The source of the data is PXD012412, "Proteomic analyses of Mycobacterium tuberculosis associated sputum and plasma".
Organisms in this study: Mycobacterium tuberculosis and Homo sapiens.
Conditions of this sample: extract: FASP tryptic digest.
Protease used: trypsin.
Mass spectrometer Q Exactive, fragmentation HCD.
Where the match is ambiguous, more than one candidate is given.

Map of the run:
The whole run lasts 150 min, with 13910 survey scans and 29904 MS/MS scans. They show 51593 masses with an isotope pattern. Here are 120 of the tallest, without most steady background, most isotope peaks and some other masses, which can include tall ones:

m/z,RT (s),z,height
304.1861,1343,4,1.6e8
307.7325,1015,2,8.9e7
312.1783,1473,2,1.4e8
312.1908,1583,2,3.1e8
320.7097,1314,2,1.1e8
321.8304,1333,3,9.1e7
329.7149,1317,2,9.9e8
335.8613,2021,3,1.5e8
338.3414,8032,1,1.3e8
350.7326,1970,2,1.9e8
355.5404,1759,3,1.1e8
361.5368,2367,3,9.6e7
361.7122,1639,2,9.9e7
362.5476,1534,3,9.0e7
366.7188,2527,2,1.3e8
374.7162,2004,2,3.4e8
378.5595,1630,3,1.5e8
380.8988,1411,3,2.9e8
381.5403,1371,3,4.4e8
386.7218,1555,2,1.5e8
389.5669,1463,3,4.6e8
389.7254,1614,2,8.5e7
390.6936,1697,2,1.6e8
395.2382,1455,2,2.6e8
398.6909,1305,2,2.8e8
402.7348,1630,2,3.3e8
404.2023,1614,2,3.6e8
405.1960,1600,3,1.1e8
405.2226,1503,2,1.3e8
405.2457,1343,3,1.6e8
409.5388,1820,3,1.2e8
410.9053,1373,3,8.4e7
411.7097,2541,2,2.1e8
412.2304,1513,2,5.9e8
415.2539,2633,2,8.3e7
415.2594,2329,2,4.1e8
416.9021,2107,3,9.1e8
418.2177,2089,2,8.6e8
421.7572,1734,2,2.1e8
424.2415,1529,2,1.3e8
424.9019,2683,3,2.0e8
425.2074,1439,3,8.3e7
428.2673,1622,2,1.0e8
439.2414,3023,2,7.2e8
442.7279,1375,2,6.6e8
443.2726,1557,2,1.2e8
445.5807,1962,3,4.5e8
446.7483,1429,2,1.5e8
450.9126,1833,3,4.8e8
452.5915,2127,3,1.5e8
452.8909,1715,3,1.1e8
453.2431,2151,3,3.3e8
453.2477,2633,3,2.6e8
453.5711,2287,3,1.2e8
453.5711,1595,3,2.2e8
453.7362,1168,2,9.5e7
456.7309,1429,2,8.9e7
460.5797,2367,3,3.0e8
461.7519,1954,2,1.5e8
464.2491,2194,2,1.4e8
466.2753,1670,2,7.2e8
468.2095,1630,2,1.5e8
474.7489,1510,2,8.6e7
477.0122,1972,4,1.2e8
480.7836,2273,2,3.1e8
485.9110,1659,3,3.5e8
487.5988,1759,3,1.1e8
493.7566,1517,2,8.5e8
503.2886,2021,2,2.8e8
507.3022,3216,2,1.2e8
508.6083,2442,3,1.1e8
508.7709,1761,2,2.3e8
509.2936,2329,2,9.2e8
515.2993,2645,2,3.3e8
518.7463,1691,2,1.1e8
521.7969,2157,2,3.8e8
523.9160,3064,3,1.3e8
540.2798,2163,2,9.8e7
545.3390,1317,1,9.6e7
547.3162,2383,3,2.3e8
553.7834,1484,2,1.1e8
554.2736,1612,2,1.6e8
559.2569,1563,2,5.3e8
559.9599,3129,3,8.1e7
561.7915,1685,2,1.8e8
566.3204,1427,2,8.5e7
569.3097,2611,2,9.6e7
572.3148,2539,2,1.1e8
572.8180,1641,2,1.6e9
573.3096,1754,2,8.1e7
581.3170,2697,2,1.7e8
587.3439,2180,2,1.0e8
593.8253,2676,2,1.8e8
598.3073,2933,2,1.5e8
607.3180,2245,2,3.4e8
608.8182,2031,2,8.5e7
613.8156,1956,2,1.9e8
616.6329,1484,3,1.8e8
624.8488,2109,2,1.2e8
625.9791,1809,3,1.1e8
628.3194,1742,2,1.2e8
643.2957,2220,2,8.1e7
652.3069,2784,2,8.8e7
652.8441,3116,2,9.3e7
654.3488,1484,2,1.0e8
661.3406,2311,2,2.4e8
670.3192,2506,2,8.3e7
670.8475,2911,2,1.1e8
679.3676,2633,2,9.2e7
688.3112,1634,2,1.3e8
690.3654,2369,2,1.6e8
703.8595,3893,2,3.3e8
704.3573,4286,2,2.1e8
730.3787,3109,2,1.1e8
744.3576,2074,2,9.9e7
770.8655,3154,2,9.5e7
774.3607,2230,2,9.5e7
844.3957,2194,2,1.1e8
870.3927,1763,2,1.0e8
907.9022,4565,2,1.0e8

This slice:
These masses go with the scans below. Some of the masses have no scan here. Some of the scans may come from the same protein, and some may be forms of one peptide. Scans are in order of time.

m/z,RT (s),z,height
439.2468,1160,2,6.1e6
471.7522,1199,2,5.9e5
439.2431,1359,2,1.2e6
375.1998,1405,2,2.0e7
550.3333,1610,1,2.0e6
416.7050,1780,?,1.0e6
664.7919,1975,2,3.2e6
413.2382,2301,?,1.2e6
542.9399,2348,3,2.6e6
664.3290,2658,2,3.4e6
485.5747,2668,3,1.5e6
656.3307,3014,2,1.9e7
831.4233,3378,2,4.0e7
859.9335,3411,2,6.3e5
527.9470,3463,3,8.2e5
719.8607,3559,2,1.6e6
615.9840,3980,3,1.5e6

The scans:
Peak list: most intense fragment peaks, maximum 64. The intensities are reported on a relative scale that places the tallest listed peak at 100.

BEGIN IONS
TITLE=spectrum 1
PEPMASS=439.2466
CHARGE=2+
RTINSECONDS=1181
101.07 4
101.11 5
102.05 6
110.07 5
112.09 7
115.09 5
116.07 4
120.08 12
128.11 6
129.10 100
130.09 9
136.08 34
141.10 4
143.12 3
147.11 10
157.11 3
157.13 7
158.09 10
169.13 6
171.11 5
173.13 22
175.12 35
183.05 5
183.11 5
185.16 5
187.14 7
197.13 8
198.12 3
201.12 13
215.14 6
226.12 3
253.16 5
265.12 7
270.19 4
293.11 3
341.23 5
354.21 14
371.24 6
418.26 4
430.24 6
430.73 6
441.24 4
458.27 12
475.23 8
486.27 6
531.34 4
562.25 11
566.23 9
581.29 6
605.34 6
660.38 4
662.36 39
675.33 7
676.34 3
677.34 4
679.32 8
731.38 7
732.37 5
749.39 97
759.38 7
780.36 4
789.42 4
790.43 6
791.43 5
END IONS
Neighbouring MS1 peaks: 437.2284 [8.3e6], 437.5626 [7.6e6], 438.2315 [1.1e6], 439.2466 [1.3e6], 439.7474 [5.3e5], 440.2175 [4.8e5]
Putative IDs:
1. KSGFSPVR (very high)
Protein: Protein-glutamine gamma-glutamyltransferase E (TGM3, Q08188)
Peak labels:
mz,ion
749.39,y7
662.36,y6
175.12,y1
354.21,y3-NH3
120.08,Imm-F
458.27,y4
158.09,y1-NH3
112.09,Imm-R-NH3
731.38,y7-H2O
605.34,y5
371.24,y3
430.24,parent-H2O++
430.73,parent-NH3++
732.37,y7-NH3
101.11,a1
441.24,y4-NH3
198.12,b2-H2O
157.11,y1-H2O

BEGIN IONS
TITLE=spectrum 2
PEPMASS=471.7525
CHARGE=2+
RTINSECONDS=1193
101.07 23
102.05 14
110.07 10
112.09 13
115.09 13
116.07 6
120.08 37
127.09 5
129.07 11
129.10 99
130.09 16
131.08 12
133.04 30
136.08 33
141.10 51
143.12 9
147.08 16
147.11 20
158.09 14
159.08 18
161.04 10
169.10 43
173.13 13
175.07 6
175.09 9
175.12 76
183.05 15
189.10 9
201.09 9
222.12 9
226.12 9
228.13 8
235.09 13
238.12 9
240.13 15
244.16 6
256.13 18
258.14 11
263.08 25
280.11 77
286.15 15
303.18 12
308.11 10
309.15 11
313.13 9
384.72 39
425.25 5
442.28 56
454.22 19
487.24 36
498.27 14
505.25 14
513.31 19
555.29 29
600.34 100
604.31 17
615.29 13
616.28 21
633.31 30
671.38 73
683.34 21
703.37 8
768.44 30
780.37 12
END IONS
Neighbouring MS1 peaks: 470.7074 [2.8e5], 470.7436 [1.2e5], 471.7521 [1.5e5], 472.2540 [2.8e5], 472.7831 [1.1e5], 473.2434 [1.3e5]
Putative IDs:
1. SSPASAPIGR (very high)
Protein: Protein-glutamine gamma-glutamyltransferase E (TGM3, Q08188)
Peak labels:
mz,ion
600.34,y6
175.12,y1
671.38,y7
442.28,y4
384.72,y8++
768.44,y8
513.31,y5
256.13,int. SPA
147.08,a2
158.09,y1-NH3
112.09,Imm-R-NH3
238.12,int. SPA-H2O
175.07,b2
425.25,y4-NH3

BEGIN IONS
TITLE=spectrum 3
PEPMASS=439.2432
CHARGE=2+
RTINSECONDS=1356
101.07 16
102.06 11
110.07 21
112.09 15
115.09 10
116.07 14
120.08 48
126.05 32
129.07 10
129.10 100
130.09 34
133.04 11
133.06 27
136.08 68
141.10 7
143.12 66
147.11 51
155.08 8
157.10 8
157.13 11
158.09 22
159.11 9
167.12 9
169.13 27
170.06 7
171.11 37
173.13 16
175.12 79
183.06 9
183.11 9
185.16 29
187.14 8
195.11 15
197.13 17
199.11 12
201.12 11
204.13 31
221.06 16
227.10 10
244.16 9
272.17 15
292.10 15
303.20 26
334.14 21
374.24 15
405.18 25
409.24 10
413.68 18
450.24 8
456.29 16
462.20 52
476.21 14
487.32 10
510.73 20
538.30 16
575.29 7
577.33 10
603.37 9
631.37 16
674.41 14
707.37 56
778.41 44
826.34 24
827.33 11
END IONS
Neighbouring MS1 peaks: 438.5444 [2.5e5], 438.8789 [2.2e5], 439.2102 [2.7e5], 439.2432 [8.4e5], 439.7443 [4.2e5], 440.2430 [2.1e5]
Putative IDs:
1. VAGM(diox)LAVGK (high)
Protein: Protein-glutamine gamma-glutamyltransferase E (TGM3, Q08188)
Peak labels:
mz,ion
129.10,y1-H2O
143.12,a2
707.37,y7
147.11,y1
778.41,y8
171.11,b2
130.09,y1-NH3
204.13,y2
303.20,y3
405.18,int. AGM(diox)L
334.14,int. GM(diox)L
292.10,int. AGM(diox)
374.24,y4
487.32,y5
244.16,y5++
575.29,b6

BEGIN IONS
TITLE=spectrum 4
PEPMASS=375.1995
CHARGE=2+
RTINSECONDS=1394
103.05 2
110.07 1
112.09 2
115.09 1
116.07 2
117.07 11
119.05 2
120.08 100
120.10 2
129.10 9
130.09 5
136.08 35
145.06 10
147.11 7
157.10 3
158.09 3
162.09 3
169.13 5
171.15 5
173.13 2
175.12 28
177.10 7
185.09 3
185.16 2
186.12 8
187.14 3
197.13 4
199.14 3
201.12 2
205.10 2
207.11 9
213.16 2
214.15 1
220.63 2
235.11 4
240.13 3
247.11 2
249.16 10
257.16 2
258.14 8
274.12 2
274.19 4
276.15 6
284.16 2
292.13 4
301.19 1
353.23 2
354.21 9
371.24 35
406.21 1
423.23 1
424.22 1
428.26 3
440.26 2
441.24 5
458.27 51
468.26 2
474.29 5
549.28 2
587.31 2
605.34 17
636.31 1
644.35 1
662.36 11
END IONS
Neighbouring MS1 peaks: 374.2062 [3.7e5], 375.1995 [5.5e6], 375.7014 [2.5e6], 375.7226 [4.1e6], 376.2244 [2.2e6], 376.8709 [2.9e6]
Relative to scan 1, the neutral mass is about 128.09 Da lighter. Shared peaks include that scan's y1, y3, y4, y5 and y6.
Putative IDs:
1. SGFSPVR (very high)
Protein: Protein-glutamine gamma-glutamyltransferase E (TGM3, Q08188)
Peak labels:
mz,ion
120.08,Imm-F
458.27,y4
371.24,y3
175.12,y1
605.34,y5
117.07,a2
662.36,y6
145.06,b2
354.21,y3-NH3
207.11,int. FS-CO
177.10,int. GF-CO
169.13,int. PV-CO
441.24,y4-NH3
197.13,int. PV
292.13,b3
235.11,int. FS
274.19,y2
158.09,y1-NH3
185.09,int. SP
157.10,int. SP-CO
205.10,int. GF
274.12,b3-H2O
353.23,y3-H2O
257.16,y2-NH3
112.09,Imm-R-NH3
440.26,y4-H2O
220.63,y4-H2O++
644.35,y6-H2O

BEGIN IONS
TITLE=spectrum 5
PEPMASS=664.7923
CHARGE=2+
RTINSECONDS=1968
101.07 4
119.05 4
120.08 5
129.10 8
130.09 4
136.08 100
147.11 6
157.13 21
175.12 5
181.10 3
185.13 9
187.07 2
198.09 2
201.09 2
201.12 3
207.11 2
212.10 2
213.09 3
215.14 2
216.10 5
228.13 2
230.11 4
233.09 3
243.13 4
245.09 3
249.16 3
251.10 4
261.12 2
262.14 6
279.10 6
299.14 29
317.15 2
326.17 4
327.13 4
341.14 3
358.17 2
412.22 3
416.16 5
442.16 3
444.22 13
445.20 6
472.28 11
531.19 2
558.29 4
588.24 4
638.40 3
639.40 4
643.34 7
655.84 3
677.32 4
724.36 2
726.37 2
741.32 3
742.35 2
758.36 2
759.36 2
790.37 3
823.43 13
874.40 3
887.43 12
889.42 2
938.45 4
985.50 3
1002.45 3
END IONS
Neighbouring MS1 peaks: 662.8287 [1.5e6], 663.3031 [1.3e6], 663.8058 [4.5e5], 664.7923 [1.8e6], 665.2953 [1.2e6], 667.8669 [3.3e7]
Putative IDs:
1. YYDPM(ox)GNPLDK (very high)
Protein: Protein-glutamine gamma-glutamyltransferase E (TGM3, Q08188)
Peak labels:
mz,ion
136.08,Imm-Y
299.14,a2
823.43,y8-CH4SO
444.22,y8++
887.43,y8
472.28,y4
129.10,y1-H2O
643.34,y6
147.11,y1
279.10,int. YD
262.14,y2
416.16,int. PM(ox)GN
327.13,b2
326.17,int. PLD
130.09,y1-NH3
251.10,int. YD-CO
938.45,y9-CH4SO
412.22,y8-CH4SO++
245.09,int. PM(ox)
1002.45,y9
442.16,b3
213.09,int. DP
790.37,y7
212.10,int. NP
726.37,y7-CH4SO

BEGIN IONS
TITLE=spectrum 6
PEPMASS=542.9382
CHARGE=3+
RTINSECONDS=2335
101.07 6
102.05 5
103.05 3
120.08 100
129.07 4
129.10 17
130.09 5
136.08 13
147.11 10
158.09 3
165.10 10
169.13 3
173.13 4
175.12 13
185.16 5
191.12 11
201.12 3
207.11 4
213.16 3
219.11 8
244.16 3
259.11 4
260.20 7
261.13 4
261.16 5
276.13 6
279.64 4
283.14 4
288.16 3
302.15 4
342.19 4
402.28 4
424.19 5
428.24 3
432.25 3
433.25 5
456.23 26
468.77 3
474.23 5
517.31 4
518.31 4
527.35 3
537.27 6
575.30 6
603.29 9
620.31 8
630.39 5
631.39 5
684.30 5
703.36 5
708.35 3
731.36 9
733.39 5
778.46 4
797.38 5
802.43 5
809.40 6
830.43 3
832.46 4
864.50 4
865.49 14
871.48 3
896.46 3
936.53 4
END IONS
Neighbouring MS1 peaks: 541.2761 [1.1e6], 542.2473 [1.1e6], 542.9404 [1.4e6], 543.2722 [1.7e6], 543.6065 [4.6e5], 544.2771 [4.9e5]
Putative IDs:
1. RGQNFQVLM(ox)IM(diox)NK (high)
Protein: Protein-glutamine gamma-glutamyltransferase E (TGM3, Q08188)
Peak labels:
mz,ion
120.08,Imm-F
456.23,b4
129.10,y1-H2O
147.11,y1
731.36,b6
603.29,b5
620.31,y5-CH4SO
101.07,Imm-Q
537.27,y4
276.13,int. FQ
575.30,a5
424.19,y3
733.39,y6-CH4SO
130.09,y1-NH3
802.43,a7
185.16,int. VL-CO
684.30,y5
797.38,y6
703.36,a6
261.16,y2
342.19,b3
302.15,b5++
832.46,y7-CH4SO
261.13,int. LM(ox)
830.43,b7
213.16,int. VL
896.46,y7
428.24,a4

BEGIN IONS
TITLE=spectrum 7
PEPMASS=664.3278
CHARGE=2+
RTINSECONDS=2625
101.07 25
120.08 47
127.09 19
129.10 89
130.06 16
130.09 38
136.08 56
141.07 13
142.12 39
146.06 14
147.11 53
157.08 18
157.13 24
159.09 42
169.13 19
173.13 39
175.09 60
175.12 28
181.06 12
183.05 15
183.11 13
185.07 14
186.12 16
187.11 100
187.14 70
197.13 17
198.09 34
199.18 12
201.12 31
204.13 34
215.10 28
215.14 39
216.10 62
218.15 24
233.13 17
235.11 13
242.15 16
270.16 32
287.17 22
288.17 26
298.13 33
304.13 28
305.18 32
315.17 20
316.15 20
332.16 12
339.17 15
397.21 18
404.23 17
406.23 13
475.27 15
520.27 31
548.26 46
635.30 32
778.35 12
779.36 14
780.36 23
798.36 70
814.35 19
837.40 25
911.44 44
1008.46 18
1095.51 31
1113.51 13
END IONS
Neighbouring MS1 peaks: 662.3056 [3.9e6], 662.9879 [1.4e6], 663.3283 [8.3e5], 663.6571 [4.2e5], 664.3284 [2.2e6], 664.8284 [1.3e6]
Putative IDs:
1. ITW(ox)LYDNTTGK (high)
Protein: Protein-glutamine gamma-glutamyltransferase E (TGM3, Q08188)
Peak labels:
mz,ion
187.11,y2-NH3
129.10,y1-H2O
798.36,y7
187.14,a2
216.10,int. NT
136.08,Imm-Y
147.11,y1
548.26,y9-H2O++
911.44,y8
159.09,Imm-W
215.14,b2
130.09,y1-NH3
204.13,y2
198.09,int. NT-H2O
305.18,y3
635.30,y6
520.27,y5
1095.51,y9-H2O
304.13,int. TW(ox)
780.36,y7-H2O
287.17,y3-H2O
197.13,b2-H2O
186.12,y2-H2O
1113.51,y9
406.23,y4

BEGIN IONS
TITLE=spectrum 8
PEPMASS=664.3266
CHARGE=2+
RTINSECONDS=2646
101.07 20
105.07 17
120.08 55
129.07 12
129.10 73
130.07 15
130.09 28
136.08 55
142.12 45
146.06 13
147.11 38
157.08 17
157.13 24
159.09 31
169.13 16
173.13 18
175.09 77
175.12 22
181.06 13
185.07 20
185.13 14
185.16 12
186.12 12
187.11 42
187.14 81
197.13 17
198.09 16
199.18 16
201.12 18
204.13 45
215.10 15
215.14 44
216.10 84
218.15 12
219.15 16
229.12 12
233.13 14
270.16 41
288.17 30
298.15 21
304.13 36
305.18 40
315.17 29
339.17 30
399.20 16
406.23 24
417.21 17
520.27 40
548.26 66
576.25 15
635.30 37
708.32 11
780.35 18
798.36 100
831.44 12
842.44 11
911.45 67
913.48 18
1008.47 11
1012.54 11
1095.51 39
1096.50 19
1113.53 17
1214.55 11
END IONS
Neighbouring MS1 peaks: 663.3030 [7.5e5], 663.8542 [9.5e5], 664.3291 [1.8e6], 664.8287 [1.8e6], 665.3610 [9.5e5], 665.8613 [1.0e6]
The same precursor as scan 7 and at about the same time. Recurring here: scan 7's y2, y3, y4, y5, y6, y7, y8 and y9.
Putative IDs:
1. ITW(ox)LYDNTTGK (high)
Protein: Protein-glutamine gamma-glutamyltransferase E (TGM3, Q08188)
Peak labels:
mz,ion
798.36,y7
216.10,int. NT
187.14,a2
129.10,y1-H2O
911.45,y8
548.26,y9-H2O++
136.08,Imm-Y
204.13,y2
215.14,b2
187.11,y2-NH3
305.18,y3
520.27,y5
1095.51,y9-H2O
147.11,y1
635.30,y6
304.13,int. TW(ox)
159.09,Imm-W
130.09,y1-NH3
406.23,y4
1096.50,y9-NH3
780.35,y7-H2O
417.21,b3
197.13,b2-H2O
1113.53,y9
399.20,b3-H2O
198.09,int. NT-H2O
186.12,y2-H2O

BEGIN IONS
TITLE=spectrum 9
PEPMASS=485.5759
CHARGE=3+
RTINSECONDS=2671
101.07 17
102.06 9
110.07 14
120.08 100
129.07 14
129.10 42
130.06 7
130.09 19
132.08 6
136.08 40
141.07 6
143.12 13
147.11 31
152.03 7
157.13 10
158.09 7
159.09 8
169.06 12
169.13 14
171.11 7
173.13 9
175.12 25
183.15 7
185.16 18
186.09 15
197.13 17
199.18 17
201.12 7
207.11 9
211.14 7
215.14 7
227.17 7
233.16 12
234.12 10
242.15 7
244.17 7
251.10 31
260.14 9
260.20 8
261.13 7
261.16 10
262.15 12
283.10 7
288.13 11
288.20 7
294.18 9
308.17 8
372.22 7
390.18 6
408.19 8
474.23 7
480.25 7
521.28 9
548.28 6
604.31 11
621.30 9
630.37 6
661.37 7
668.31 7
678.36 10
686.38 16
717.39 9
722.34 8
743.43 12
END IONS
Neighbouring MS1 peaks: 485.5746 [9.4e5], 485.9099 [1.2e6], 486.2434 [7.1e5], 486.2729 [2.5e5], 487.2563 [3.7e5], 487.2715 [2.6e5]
Putative IDs:
1. GQNFQVLM(ox)IM(ox)NK (very high)
Protein: Protein-glutamine gamma-glutamyltransferase E (TGM3, Q08188)
Peak labels:
mz,ion
120.08,Imm-F
129.10,y1-H2O
147.11,y1
130.09,y1-NH3
101.07,Imm-Q
186.09,b2
169.06,b2-NH3
604.31,y5-CH4SO
261.16,y2
717.39,y6-CH4SO
521.28,y4
408.19,y3
158.09,a2
668.31,y5
283.10,b3-NH3
390.18,int. QNF

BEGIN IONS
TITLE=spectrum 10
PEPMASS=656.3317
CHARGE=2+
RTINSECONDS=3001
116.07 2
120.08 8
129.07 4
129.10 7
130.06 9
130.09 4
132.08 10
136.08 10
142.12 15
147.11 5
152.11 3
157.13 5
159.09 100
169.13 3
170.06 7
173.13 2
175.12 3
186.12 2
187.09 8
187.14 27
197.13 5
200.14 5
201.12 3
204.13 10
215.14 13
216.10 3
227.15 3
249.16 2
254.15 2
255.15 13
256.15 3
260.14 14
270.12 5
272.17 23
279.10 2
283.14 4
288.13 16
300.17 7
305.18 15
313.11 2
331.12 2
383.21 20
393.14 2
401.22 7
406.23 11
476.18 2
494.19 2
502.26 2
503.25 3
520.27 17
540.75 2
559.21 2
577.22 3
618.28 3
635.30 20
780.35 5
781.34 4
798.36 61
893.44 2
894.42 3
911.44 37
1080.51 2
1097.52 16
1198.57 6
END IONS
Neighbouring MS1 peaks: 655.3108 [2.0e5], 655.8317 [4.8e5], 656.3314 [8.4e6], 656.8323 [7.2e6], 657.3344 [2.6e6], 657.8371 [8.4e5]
Relative to scan 8, this peptide measures about 15.99 Da lighter. The peaks in common include scan 8's y1, y2, y3, y4, y5, y6, y7 and y8. Shifted by that mass: scan 8's b3 to 401.22, y9 to 1097.52.
Putative IDs:
1. ITWLYDNTTGK (very high)
Protein: Protein-glutamine gamma-glutamyltransferase E (TGM3, Q08188)
Peak labels:
mz,ion
159.09,Imm-W
798.36,y7
911.44,y8
187.14,a2
272.17,int. WL-CO
635.30,y6
383.21,b3-H2O
520.27,y5
1097.52,y9
288.13,int. TW
305.18,y3
260.14,int. TW-CO
215.14,b2
406.23,y4
136.08,Imm-Y
204.13,y2
129.10,y1-H2O
401.22,b3
300.17,int. WL
1198.57,y10
147.11,y1
270.12,int. TW-H2O
780.35,y7-H2O
197.13,b2-H2O
781.34,y7-NH3
130.09,y1-NH3
894.42,y8-NH3
618.28,y6-NH3
503.25,y5-NH3
216.10,int. NT
494.19,int. YDNT
186.12,y2-H2O
313.11,int. DNT-H2O
893.44,y8-H2O
279.10,int. YD
502.26,y5-H2O
393.14,int. YDN
331.12,int. DNT
540.75,y9-NH3++

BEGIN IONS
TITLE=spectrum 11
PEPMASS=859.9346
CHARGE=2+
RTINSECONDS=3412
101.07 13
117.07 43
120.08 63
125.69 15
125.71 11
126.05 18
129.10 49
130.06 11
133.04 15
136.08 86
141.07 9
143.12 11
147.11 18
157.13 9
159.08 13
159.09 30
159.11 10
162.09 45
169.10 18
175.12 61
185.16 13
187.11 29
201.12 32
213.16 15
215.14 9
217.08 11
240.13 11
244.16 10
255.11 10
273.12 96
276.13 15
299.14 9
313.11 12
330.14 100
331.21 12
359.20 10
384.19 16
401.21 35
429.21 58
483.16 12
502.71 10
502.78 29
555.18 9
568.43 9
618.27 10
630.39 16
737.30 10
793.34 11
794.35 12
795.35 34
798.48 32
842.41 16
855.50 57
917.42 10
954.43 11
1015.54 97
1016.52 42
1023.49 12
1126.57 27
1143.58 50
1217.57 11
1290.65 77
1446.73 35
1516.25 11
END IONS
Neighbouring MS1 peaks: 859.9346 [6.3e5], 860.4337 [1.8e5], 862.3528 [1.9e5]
Putative IDs:
1. (cam)-SQGVFQC(cam)GPASVIGVR (moderate)
Protein: Protein-glutamine gamma-glutamyltransferase E (TGM3, Q08188), if the peptide is right
Peak labels:
mz,ion
330.14,b3
1015.54,y10
273.12,b2
1290.65,y12
120.08,Imm-F
175.12,y1
429.21,b4
855.50,y9
1143.58,y11
117.07,a1
401.21,a4
1446.73,y14
798.48,y8
187.11,int. SV
1126.57,y11-NH3
169.10,int. PA
630.39,y6
133.04,Imm-C(cam)
213.16,int. VI
276.13,int. FQ
101.07,Imm-Q
159.08,int. AS
185.16,int. VI-CO
331.21,y3
313.11,b3-NH3
159.11,int. SV-CO
255.11,b2-H2O
141.07,int. AS-H2O

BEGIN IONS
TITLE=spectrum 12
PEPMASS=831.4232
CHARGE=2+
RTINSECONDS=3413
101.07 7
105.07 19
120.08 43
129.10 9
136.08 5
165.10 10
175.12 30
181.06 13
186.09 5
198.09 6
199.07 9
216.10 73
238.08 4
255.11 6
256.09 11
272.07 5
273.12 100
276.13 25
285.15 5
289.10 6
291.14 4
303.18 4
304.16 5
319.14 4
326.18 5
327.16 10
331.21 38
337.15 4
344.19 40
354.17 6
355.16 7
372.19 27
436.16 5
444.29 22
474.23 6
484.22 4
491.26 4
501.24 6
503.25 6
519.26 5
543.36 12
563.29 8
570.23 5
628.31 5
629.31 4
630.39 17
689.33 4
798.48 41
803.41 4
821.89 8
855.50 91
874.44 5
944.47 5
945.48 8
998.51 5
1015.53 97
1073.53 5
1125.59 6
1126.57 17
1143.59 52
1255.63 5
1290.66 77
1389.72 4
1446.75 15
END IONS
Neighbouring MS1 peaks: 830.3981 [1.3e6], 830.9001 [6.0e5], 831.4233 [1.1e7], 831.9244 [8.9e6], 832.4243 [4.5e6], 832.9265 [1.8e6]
Putative IDs:
1. SQGVFQC(cam)GPASVIGVR (very high)
Protein: Protein-glutamine gamma-glutamyltransferase E (TGM3, Q08188)
Peak labels:
mz,ion
273.12,b3
1015.53,y10
855.50,y9
1290.66,y12
216.10,b2
1143.59,y11
120.08,Imm-F
798.48,y8
344.19,a4
331.21,y3
175.12,y1
372.19,b4
276.13,int. FQ
444.29,y4
1126.57,y11-NH3
630.39,y6
1446.75,y14
543.36,y5
256.09,b3-NH3
199.07,b2-NH3
563.29,y11-H2O++
101.07,Imm-Q
355.16,b4-NH3
1125.59,y11-H2O
354.17,b4-H2O
198.09,b2-H2O
501.24,b5-H2O
255.11,b3-H2O
289.10,int. QC(cam)
519.26,b5
285.15,int. QGV
998.51,y10-NH3
436.16,int. FQC(cam)
304.16,int. GVF
186.09,int. QG
491.26,a5
629.31,b6-H2O
1389.72,y13

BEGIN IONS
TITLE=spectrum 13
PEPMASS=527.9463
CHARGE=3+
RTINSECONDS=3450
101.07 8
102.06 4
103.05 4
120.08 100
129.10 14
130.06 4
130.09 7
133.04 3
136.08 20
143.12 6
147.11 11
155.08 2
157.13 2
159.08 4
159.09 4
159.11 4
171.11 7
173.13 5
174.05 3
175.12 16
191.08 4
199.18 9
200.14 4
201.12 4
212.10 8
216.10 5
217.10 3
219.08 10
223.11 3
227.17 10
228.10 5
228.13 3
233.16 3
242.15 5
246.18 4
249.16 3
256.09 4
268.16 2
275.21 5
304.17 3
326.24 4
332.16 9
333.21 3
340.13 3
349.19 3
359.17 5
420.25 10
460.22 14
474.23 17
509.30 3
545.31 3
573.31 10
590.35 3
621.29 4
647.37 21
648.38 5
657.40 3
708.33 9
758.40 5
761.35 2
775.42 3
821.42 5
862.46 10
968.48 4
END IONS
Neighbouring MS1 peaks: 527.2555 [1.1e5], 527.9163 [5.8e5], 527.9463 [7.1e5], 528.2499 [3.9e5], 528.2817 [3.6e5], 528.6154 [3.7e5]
Putative IDs:
1. M(ox)ALQIFSQGGISSVK (very high)
Protein: Protein-glutamine gamma-glutamyltransferase E (TGM3, Q08188)
Peak labels:
mz,ion
120.08,Imm-F
647.37,y7
460.22,b4
129.10,y1-H2O
147.11,y1
573.31,b5
420.25,y4
862.46,y9
219.08,b2
332.16,b3
101.07,Imm-Q
171.11,int. GI
130.09,y1-NH3
143.12,int. GI-CO
242.15,int. LQ
758.40,y8-NH3
173.13,int. IS-CO
216.10,int. SQ
201.12,int. IS
191.08,a2
246.18,y2
304.17,a3
333.21,y3
590.35,y6
228.13,int. GGI
545.31,a5
509.30,b5-CH4SO
155.08,b2-CH4SO
268.16,b3-CH4SO

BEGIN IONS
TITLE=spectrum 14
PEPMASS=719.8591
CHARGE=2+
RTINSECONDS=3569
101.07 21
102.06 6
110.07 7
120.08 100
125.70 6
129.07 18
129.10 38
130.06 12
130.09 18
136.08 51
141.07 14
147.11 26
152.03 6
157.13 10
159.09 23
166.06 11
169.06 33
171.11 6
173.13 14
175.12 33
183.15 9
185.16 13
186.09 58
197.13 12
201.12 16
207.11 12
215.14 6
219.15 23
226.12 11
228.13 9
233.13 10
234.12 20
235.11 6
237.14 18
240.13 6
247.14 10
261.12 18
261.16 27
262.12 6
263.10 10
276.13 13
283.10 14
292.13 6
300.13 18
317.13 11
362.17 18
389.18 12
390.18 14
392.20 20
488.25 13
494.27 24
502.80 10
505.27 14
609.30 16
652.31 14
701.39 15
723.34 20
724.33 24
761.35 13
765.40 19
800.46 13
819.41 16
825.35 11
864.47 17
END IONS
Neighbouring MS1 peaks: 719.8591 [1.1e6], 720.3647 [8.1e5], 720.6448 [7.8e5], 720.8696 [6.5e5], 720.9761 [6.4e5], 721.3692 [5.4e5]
Against scan 9, this peptide measures about 16.00 Da lighter. Shared peaks include scan 9's b2, y1 and y2. Shifted by that mass: scan 9's y3 to 392.20, y4 to 505.27, y5 to 652.31.
Putative IDs:
1. GQNFQVLM(ox)IMNK (very high)
Protein: Protein-glutamine gamma-glutamyltransferase E (TGM3, Q08188)
Peak labels:
mz,ion
120.08,Imm-F
186.09,b2
129.10,y1-H2O
169.06,b2-NH3
261.16,y2
147.11,y1
101.07,Imm-Q
392.20,y3
765.40,y6
130.09,y1-NH3
300.13,b3
864.47,y7
390.18,int. QNF
652.31,y5
283.10,b3-NH3
505.27,y4
488.25,y4-NH3

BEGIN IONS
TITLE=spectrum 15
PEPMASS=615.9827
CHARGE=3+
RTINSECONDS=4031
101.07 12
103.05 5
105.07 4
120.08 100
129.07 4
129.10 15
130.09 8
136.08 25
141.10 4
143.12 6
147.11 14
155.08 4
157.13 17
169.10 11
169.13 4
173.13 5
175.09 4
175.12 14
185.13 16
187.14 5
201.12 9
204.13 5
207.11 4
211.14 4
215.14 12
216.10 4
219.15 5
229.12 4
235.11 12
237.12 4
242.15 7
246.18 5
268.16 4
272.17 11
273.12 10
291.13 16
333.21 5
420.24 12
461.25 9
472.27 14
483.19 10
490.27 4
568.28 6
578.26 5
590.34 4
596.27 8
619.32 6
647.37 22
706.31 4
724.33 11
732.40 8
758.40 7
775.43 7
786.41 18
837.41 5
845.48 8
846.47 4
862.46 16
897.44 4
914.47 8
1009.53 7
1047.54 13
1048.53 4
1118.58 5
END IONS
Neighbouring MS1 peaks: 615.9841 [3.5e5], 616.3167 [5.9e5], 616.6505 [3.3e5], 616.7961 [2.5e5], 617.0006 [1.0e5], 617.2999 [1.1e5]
Compared with scan 13, the neutral mass is about 264.11 Da heavier. Recurring here: scan 13's y1, y2, y3, y4, y6, y7 and y9. Shifted by that mass: that scan's b2 to 483.19 (b4 here), b3 to 596.27 (b5 here), b4 to 724.33 (b6 here), b5 to 837.41 (b7 here).
Putative IDs:
1. YTM(ox)ALQIFSQGGISSVK (very high)
Protein: Protein-glutamine gamma-glutamyltransferase E (TGM3, Q08188)
Peak labels:
mz,ion
120.08,Imm-F
136.08,Imm-Y
647.37,y7
157.13,int. AL-CO
862.46,y9
185.13,int. AL
129.10,y1-H2O
147.11,y1
420.24,y4
101.07,Imm-Q
235.11,int. FS
724.33,b6
483.19,b4
201.12,int. IS
596.27,b5
130.09,y1-NH3
1009.53,y10
758.40,y8-NH3
242.15,int. LQ
775.43,y8
568.28,a5
578.26,b5-H2O
246.18,y2
333.21,y3
837.41,b7
173.13,int. IS-CO
216.10,int. SQ
237.12,a2
590.34,y6
207.11,int. FS-CO
706.31,b6-H2O

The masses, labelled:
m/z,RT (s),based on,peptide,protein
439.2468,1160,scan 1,KSGFSPVR,TGM3
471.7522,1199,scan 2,SSPASAPIGR,TGM3
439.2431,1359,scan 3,VAGM(diox)LAVGK,TGM3
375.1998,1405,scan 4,SGFSPVR,TGM3
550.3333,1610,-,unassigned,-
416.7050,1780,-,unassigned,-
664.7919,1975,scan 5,YYDPM(ox)GNPLDK,TGM3
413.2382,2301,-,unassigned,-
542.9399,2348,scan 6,RGQNFQVLM(ox)IM(diox)NK,TGM3
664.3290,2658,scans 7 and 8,ITW(ox)LYDNTTGK,TGM3
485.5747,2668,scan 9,GQNFQVLM(ox)IM(ox)NK,TGM3
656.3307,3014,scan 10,ITWLYDNTTGK,TGM3
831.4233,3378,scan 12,SQGVFQC(cam)GPASVIGVR,TGM3
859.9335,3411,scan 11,(cam)-SQGVFQC(cam)GPASVIGVR (uncertain),"TGM3, if the peptide is right"
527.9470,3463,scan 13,M(ox)ALQIFSQGGISSVK,TGM3
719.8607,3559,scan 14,GQNFQVLM(ox)IMNK,TGM3
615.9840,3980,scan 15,YTM(ox)ALQIFSQGGISSVK,TGM3

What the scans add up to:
- Scans 1, 2, 3, 4, 5, 6, 7, 8, 9, 10, 12, 13, 14 and 15: 11 peptides of Protein-glutamine gamma-glutamyltransferase E (TGM3, Q08188). These scans cover residues 34-46, 101-127, 262-269, 312-322, 361-376, 398-408 and 489-497 of its 693 residues. Scan 11 may belong here too.